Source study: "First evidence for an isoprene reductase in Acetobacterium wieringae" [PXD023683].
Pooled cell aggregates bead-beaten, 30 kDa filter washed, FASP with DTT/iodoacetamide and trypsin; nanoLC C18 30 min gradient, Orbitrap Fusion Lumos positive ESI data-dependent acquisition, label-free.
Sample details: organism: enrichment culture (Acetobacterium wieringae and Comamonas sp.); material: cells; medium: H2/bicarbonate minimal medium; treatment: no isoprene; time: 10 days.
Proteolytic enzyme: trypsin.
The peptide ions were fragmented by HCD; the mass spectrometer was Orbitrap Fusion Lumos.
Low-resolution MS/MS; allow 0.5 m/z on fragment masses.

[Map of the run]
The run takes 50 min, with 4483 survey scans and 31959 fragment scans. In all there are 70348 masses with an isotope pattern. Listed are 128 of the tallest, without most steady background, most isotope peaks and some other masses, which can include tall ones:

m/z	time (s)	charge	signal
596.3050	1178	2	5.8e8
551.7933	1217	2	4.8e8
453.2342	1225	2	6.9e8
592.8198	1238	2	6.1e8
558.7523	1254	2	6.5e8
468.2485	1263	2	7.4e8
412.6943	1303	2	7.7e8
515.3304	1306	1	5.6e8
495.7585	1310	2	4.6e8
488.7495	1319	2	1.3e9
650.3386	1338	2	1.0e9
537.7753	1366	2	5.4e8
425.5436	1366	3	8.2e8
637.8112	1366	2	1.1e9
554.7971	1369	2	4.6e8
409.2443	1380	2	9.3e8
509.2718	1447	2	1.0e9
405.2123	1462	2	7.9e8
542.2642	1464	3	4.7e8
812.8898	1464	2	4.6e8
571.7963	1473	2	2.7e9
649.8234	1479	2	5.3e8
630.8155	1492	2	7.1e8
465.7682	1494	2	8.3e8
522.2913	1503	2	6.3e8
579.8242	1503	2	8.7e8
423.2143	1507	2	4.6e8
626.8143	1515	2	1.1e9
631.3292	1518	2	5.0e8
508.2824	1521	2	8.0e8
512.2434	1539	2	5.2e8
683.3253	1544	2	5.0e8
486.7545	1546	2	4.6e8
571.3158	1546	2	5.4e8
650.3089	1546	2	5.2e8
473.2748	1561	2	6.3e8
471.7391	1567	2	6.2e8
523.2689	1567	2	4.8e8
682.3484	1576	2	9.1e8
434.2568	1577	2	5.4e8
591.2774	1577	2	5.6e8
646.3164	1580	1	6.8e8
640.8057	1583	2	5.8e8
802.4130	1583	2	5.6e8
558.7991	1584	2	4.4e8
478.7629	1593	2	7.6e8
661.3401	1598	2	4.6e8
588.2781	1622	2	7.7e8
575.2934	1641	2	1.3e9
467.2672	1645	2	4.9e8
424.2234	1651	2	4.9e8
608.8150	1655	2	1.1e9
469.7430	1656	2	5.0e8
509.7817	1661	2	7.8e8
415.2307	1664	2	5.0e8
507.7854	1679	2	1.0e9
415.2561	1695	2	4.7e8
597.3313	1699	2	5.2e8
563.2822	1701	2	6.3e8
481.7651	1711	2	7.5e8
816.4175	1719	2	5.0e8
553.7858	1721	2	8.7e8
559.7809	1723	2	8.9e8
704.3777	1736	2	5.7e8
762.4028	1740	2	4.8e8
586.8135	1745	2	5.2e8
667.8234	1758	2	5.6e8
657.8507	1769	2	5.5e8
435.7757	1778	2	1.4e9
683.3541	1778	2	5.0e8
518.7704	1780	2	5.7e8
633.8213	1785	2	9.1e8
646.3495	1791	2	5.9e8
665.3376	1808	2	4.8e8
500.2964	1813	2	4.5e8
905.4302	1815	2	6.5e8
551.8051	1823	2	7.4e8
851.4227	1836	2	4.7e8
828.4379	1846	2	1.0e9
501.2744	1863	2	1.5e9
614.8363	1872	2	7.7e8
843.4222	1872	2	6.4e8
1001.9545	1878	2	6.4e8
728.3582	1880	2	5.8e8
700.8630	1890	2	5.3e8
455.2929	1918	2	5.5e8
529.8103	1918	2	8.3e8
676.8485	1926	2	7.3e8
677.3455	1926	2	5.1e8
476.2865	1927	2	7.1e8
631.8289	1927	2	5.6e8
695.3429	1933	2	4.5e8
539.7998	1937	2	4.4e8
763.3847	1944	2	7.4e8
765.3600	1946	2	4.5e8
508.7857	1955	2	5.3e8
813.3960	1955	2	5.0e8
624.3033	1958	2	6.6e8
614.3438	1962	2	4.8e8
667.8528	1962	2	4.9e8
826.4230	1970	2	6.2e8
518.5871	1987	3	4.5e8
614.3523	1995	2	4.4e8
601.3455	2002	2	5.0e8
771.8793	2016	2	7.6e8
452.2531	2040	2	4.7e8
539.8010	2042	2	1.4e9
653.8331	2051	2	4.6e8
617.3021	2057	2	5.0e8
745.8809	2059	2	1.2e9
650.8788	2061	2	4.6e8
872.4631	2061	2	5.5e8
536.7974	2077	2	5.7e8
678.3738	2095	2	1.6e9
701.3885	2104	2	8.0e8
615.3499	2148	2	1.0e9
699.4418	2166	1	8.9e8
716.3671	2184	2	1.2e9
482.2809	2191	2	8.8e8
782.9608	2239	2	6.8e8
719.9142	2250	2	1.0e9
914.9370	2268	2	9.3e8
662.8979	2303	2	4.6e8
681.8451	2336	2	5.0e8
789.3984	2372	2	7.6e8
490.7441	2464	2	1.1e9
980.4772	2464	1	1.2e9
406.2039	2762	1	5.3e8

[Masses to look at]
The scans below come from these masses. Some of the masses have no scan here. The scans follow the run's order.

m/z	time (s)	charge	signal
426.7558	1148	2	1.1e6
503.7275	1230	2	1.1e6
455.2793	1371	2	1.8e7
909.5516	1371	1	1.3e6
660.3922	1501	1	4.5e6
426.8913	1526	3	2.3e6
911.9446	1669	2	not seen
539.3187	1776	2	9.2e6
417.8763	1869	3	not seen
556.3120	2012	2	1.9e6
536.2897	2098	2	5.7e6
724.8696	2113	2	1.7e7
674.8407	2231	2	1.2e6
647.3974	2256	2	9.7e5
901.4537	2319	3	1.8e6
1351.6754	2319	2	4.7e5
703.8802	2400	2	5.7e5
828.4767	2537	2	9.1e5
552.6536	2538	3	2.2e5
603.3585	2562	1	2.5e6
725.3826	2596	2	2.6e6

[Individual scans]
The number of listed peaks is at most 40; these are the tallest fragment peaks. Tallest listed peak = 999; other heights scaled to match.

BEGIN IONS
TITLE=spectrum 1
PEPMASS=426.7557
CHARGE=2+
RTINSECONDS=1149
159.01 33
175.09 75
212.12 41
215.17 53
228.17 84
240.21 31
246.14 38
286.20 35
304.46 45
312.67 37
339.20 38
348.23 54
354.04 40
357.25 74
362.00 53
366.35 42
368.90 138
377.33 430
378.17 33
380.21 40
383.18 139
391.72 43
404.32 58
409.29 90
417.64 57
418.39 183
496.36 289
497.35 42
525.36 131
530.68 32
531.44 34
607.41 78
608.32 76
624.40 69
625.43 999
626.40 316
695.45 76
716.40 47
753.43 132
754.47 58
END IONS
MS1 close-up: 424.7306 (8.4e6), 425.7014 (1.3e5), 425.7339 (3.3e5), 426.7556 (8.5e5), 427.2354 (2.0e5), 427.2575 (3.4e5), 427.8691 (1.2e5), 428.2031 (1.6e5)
Candidates, best first:
* VKEIHAR: 99%
Identified fragments: [(175.09, "y1"), (228.17, "b2"), (246.14, "y2"), (339.20, "b3-H2O"), (357.25, "b3"), (377.33, "y6^2"), (383.18, "y3"), (496.36, "y4"), (497.35, "y4+i"), (625.43, "y5"), (626.40, "y5+i"), (753.43, "y6"), (754.47, "y6+i")]

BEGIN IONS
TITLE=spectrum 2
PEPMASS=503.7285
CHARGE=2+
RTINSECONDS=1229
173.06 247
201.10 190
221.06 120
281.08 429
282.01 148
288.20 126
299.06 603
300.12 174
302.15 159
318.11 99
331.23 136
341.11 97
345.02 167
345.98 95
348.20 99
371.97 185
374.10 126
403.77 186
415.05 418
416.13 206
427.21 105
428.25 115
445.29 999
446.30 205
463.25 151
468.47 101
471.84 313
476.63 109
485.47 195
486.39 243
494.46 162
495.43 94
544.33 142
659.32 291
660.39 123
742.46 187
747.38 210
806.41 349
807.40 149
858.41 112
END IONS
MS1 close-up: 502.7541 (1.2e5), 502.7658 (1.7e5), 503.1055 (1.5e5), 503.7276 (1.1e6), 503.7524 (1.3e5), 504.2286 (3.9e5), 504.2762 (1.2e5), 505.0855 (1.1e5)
Candidates, best first:
* AEM(ox)DVPNSK: 99%
Identified fragments: [(173.06, "a2"), (201.10, "b2"), (331.23, "y3-NH3"), (348.20, "b3 or y3"), (403.77, "y7^2"), (428.25, "y4-NH3"), (445.29, "y4"), (446.30, "y4+i"), (463.25, "b4"), (468.47, "y8^2"), (544.33, "y5"), (659.32, "y6 or b6"), (806.41, "y7"), (807.40, "y7+i")]

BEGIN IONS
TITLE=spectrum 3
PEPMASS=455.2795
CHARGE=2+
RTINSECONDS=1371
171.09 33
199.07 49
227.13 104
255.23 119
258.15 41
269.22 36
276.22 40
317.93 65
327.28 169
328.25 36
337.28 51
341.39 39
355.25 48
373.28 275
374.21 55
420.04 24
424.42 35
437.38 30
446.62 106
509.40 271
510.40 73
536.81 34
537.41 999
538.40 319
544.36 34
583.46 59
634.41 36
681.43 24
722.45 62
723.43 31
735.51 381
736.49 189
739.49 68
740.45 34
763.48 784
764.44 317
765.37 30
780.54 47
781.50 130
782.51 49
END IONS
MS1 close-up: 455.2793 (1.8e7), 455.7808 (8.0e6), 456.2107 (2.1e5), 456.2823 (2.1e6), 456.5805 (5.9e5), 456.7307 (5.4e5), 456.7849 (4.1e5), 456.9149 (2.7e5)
Candidates, best first:
* AVRPLPEK: 99%
Identified fragments: [(171.09, "b2"), (258.15, "y2-H2O"), (276.22, "y2"), (327.28, "b3"), (355.25, "y3-H2O"), (373.28, "y3"), (374.21, "y3+i"), (424.42, "b4"), (446.62, "precursor-H2O^2"), (509.40, "a5"), (537.41, "b5"), (538.40, "b5+i"), (583.46, "y5"), (634.41, "b6"), (722.45, "y6-NH3"), (723.43, "y6-NH3+i"), (735.51, "a7"), (739.49, "y6"), (740.45, "y6+i"), (763.48, "b7"), (764.44, "b7+i")]

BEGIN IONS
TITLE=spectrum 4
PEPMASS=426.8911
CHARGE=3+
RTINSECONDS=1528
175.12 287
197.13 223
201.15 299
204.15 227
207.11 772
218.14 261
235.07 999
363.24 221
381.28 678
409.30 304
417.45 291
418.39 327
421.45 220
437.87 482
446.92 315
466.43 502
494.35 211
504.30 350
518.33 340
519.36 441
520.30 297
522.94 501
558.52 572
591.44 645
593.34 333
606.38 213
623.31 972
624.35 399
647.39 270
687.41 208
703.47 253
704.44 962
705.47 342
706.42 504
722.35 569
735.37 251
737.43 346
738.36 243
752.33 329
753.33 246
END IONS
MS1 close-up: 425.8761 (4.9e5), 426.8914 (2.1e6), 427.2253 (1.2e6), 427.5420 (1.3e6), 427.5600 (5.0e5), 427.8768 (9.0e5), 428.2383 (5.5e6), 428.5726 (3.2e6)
Candidates, best first:
* YALGHNLEPHK: 99%
Identified fragments: [(207.11, "a2"), (235.07, "b2"), (363.24, "y3-H2O"), (381.28, "y3"), (437.87, "y7^2"), (466.43, "y8^2"), (522.94, "y9^2"), (558.52, "y10^2"), (623.31, "y5"), (624.35, "y5+i"), (737.43, "y6")]

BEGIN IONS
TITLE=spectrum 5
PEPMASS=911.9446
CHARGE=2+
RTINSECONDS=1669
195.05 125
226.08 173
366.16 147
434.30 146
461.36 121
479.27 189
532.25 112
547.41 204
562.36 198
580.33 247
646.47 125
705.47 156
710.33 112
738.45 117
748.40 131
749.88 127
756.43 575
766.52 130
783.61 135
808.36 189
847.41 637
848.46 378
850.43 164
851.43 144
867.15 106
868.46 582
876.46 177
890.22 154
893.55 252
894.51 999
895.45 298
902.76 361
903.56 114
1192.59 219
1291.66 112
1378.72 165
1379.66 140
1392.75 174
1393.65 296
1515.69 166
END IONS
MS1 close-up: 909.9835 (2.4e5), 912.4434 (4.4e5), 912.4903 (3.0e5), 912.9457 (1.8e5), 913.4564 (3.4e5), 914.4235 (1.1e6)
Candidates, best first:
* GHLHSVSGDVEAPFSQR: 90%
Identified fragments: [(195.05, "b2"), (532.25, "b5"), (646.47, "y12^2"), (705.47, "y6"), (890.22, "b9"), (902.76, "precursor-H2O^2"), (1192.59, "y11"), (1291.66, "y12"), (1378.72, "y13"), (1379.66, "y13+i"), (1515.69, "y14")]

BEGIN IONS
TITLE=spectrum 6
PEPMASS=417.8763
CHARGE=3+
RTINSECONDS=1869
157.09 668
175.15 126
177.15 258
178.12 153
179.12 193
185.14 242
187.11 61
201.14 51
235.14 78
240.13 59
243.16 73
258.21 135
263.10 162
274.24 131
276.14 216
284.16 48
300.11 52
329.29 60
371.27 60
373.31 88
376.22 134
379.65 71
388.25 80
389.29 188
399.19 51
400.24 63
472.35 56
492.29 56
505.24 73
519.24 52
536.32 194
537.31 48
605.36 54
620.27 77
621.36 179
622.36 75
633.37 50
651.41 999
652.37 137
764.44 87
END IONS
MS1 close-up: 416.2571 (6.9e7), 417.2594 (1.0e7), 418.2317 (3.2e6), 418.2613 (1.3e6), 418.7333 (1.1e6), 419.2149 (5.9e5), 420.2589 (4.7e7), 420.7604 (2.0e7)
Candidates, best first: no peptide assigned

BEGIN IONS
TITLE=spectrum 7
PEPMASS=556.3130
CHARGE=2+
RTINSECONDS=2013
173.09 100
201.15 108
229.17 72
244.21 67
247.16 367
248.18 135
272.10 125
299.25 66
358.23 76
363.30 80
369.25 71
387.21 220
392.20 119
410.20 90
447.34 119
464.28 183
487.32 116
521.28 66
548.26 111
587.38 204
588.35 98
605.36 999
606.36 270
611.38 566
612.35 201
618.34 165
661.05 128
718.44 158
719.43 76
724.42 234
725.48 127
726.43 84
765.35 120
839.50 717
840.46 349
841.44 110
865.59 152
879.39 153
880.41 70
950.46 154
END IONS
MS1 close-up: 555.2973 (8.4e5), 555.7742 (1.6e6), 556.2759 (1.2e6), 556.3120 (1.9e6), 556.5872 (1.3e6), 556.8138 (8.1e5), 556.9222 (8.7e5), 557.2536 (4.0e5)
Candidates, best first:
* GDVPEILRGR: 65%
* another sequence or form: 35%
Identified fragments: [(173.09, "b2"), (244.21, "a3"), (272.10, "b3"), (369.25, "b4"), (611.38, "b6"), (612.35, "b6+i"), (724.42, "b7"), (725.48, "b7+i")]

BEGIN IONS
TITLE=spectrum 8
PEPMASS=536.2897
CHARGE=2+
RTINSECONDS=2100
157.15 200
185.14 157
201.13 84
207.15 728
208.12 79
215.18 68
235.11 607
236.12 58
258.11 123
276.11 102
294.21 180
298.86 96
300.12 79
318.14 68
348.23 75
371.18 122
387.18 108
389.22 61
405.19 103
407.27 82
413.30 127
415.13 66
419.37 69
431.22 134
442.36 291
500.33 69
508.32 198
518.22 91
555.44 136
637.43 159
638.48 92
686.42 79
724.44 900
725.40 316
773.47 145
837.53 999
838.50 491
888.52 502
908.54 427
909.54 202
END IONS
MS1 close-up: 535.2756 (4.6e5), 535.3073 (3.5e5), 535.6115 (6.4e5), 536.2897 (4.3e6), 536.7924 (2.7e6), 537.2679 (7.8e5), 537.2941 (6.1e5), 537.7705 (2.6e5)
Candidates, best first:
* YAISETLFK: 99%
Identified fragments: [(207.15, "a2"), (235.11, "b2"), (276.11, "y2-H2O"), (294.21, "y2"), (348.23, "b3"), (389.22, "y3-H2O"), (407.27, "y3"), (419.37, "y7^2"), (508.32, "y4"), (637.43, "y5"), (724.44, "y6"), (725.40, "y6+i"), (837.53, "y7"), (838.50, "y7+i"), (908.54, "y8"), (909.54, "y8+i")]

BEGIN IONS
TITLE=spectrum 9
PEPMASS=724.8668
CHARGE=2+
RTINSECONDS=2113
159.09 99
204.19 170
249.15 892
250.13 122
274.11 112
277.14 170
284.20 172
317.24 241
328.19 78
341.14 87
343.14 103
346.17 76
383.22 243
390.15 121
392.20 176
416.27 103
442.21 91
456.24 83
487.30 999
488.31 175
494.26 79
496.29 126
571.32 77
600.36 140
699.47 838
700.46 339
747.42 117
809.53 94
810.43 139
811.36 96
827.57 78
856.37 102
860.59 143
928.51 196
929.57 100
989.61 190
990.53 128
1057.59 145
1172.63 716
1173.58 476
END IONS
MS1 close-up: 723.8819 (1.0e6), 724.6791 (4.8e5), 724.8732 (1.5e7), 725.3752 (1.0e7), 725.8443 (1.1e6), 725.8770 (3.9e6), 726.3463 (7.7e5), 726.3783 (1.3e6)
Candidates, best first:
* TGDSVELFIPNEK: 99%
Identified fragments: [(159.09, "b2"), (274.11, "b3"), (343.14, "b4-H2O"), (390.15, "y3"), (442.21, "b5-H2O"), (487.30, "y4"), (488.31, "y4+i"), (571.32, "b6-H2O"), (600.36, "y5"), (747.42, "y6"), (860.59, "y7"), (989.61, "y8"), (990.53, "y8+i")]

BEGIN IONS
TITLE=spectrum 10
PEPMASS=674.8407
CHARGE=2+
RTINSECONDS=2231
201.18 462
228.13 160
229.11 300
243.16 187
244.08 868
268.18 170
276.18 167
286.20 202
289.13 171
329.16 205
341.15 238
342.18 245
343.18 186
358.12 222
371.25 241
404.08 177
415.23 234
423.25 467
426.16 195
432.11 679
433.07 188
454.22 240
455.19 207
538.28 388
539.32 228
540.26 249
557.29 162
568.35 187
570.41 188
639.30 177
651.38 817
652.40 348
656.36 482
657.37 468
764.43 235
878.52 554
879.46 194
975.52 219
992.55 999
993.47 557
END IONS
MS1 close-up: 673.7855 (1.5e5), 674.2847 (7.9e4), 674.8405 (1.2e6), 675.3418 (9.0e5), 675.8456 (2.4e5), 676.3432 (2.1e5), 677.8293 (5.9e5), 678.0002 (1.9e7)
Candidates, best first:
* GADINNILDFEK: 99%
Identified fragments: [(244.08, "b3"), (276.18, "y2"), (329.16, "a4"), (423.25, "y3"), (454.22, "b5-NH3"), (538.28, "y4"), (557.29, "a6"), (568.35, "b6-NH3"), (651.38, "y5"), (652.40, "y5+i"), (764.43, "y6"), (878.52, "y7"), (879.46, "y7+i"), (975.52, "y8-NH3"), (992.55, "y8"), (993.47, "y8+i")]

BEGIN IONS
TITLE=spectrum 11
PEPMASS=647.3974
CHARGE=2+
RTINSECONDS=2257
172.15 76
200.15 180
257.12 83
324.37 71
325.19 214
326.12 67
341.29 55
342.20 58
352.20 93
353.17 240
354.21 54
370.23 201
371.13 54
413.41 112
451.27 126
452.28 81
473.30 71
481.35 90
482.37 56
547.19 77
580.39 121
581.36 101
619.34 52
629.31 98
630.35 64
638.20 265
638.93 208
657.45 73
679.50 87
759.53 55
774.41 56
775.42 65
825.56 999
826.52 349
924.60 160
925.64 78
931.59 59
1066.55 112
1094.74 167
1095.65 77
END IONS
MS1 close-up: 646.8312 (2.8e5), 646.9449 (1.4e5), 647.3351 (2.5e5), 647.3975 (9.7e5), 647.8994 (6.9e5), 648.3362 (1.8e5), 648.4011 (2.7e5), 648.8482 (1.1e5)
Candidates, best first:
* QAGLVPALAQVVK: 99%
Identified fragments: [(172.15, "a2"), (200.15, "b2"), (257.12, "b3"), (342.20, "a4"), (352.20, "b4-H2O"), (353.17, "b4-NH3"), (354.21, "b4-NH3+i"), (370.23, "b4"), (371.13, "b4+i"), (413.41, "y8^2"), (451.27, "b5-H2O"), (473.30, "y4"), (619.34, "b7-H2O"), (638.20, "precursor-H2O^2"), (657.45, "y6"), (825.56, "y8"), (826.52, "y8+i"), (924.60, "y9"), (925.64, "y9+i"), (931.59, "b10-H2O"), (1094.74, "y11"), (1095.65, "y11+i")]

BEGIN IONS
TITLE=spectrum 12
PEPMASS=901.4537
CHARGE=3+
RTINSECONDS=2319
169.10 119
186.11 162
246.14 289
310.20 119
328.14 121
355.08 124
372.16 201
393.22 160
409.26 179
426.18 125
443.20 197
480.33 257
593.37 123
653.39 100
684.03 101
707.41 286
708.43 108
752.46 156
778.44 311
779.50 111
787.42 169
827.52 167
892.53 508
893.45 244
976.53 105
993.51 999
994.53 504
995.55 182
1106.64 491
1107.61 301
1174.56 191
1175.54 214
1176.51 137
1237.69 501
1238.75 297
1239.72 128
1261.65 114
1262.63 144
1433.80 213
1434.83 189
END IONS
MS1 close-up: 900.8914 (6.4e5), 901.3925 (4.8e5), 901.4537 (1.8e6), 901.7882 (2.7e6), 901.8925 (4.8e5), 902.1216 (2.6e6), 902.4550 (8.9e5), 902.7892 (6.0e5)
Candidates, best first:
* ANADAPIVSTVDDPVMITNANLAYAR: 99%
Identified fragments: [(169.10, "b2-NH3"), (186.11, "b2"), (246.14, "y2"), (355.08, "b4-NH3"), (372.16, "b4"), (409.26, "y3"), (426.18, "b5-NH3"), (443.20, "b5"), (480.33, "y4"), (593.37, "y5"), (653.39, "b7"), (684.03, "b14^2"), (707.41, "y6"), (708.43, "y6+i"), (752.46, "b8"), (778.44, "y7"), (779.50, "y7+i"), (892.53, "y8"), (893.45, "y8+i"), (993.51, "y9"), (994.53, "y9+i"), (1106.64, "y10"), (1107.61, "y10+i"), (1237.69, "y11"), (1238.75, "y11+i"), (1433.80, "y13"), (1434.83, "y13+i")]

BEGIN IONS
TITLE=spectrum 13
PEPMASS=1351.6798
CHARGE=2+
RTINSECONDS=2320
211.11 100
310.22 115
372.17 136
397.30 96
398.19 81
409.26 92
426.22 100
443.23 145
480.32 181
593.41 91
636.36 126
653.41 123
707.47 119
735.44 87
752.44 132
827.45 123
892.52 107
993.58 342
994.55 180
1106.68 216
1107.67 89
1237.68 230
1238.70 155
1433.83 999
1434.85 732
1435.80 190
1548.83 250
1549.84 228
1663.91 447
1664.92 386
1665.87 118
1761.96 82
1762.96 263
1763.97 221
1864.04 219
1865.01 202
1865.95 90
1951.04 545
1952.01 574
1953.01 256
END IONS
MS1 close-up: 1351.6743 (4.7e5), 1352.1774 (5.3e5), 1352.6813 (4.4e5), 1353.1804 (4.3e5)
Same neutral mass as scan 12, at another charge and at about the same time. Shared peaks include scan 12's y4, y5, y6, y8, y9, y10, y11 and y13.
Candidates, best first:
* ANADAPIVSTVDDPVMITNANLAYAR: 99%
Identified fragments: [(372.17, "b4"), (409.26, "y3"), (426.22, "b5-NH3"), (443.23, "b5"), (480.32, "y4"), (593.41, "y5"), (636.36, "b7-NH3"), (653.41, "b7"), (707.47, "y6"), (735.44, "b8-NH3"), (752.44, "b8"), (892.52, "y8"), (993.58, "y9"), (994.55, "y9+i"), (1106.68, "y10"), (1107.67, "y10+i"), (1237.68, "y11"), (1238.70, "y11+i"), (1433.83, "y13"), (1434.85, "y13+i"), (1548.83, "y14"), (1549.84, "y14+i"), (1663.91, "y15"), (1664.92, "y15+i"), (1762.96, "y16"), (1763.97, "y16+i"), (1864.04, "y17"), (1865.01, "y17+i"), (1951.04, "y18"), (1952.01, "y18+i")]

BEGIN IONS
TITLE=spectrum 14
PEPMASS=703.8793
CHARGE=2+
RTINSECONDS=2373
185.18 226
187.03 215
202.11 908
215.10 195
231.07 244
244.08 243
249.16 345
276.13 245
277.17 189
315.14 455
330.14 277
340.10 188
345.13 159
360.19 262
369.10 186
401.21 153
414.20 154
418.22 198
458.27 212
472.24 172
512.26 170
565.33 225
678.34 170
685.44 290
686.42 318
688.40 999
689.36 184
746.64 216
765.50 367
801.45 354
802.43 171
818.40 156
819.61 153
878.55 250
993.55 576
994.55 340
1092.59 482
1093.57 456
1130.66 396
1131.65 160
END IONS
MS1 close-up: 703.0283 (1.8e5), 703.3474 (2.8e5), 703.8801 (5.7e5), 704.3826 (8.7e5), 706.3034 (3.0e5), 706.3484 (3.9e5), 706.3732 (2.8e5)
Candidates, best first:
* SNIVDLSLFAAEK: 99%
Identified fragments: [(185.18, "b2-NH3"), (202.11, "b2"), (276.13, "y2"), (315.14, "b3"), (330.14, "y3-NH3"), (401.21, "y4-NH3"), (414.20, "b4"), (418.22, "y4"), (512.26, "b5-NH3"), (565.33, "y5"), (678.34, "y6"), (765.50, "y7"), (878.55, "y8"), (993.55, "y9"), (994.55, "y9+i"), (1092.59, "y10"), (1131.65, "b11")]

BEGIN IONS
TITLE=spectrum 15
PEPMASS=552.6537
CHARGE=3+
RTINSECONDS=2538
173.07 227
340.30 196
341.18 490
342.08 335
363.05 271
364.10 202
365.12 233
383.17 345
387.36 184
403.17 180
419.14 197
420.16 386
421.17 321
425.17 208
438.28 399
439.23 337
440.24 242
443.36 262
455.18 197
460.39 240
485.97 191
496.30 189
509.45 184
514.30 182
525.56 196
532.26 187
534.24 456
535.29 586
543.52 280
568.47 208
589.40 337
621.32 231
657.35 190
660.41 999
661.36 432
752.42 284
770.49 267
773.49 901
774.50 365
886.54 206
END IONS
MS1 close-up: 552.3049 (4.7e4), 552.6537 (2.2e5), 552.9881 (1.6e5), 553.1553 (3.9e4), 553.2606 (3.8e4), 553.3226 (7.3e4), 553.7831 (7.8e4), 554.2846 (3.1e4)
Candidates, best first:
* ITTPEDLIIAESIIK: 90%
Identified fragments: [(387.36, "y7^2"), (443.36, "y4-NH3"), (460.39, "y4"), (514.30, "a5"), (525.56, "b10-H2O^2"), (534.24, "b10^2"), (589.40, "y5"), (657.35, "b6"), (660.41, "y6"), (661.36, "y6+i"), (752.42, "b7-H2O"), (770.49, "b7"), (773.49, "y7"), (774.50, "y7+i"), (886.54, "y8")]

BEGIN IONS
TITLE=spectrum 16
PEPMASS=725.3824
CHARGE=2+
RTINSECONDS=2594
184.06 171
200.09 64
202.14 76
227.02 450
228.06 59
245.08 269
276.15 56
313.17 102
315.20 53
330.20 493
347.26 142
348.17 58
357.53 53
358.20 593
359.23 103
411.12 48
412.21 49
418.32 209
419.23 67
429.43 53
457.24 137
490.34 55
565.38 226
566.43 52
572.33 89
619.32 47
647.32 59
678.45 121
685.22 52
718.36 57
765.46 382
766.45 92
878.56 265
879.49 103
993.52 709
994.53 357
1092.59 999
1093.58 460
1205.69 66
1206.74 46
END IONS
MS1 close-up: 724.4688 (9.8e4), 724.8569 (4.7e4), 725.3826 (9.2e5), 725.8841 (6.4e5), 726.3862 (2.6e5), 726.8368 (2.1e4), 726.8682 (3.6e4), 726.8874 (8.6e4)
Against scan 14, this peptide measures about 43.01 Da heavier. Recurring here: that scan's y2, y4, y5, y6, y7, y8, y9 and y10. Moved by the same mass: scan 14's b2 to 245.08, b3 to 358.20, b4 to 457.24.
Candidates, best first:
* (carb)-SNIVDLSLFAAEK: 90%
Identified fragments: [(227.02, "b2-H2O"), (245.08, "b2"), (276.15, "y2"), (330.20, "a3"), (347.26, "y3"), (358.20, "b3"), (359.23, "b3+i"), (418.32, "y4"), (419.23, "y4+i"), (429.43, "a4"), (457.24, "b4"), (565.38, "y5"), (566.43, "y5+i"), (572.33, "b5"), (678.45, "y6"), (765.46, "y7"), (766.45, "y7+i"), (878.56, "y8"), (879.49, "y8+i"), (993.52, "y9"), (994.53, "y9+i"), (1092.59, "y10"), (1093.58, "y10+i"), (1205.69, "y11"), (1206.74, "y11+i")]

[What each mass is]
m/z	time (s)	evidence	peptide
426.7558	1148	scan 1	VKEIHAR
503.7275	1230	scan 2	AEM(ox)DVPNSK
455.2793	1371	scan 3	AVRPLPEK
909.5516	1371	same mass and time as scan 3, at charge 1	AVRPLPEK
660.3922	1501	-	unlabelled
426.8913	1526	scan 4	YALGHNLEPHK
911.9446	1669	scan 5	GHLHSVSGDVEAPFSQR
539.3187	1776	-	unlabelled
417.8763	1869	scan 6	unlabelled
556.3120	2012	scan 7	GDVPEILRGR (uncertain)
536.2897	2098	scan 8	YAISETLFK
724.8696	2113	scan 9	TGDSVELFIPNEK
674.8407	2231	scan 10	GADINNILDFEK
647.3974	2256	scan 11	QAGLVPALAQVVK
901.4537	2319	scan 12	ANADAPIVSTVDDPVMITNANLAYAR
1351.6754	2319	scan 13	ANADAPIVSTVDDPVMITNANLAYAR
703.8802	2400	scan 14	SNIVDLSLFAAEK
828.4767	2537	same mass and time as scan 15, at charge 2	ITTPEDLIIAESIIK
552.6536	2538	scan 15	ITTPEDLIIAESIIK
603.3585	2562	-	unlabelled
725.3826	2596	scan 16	(carb)-SNIVDLSLFAAEK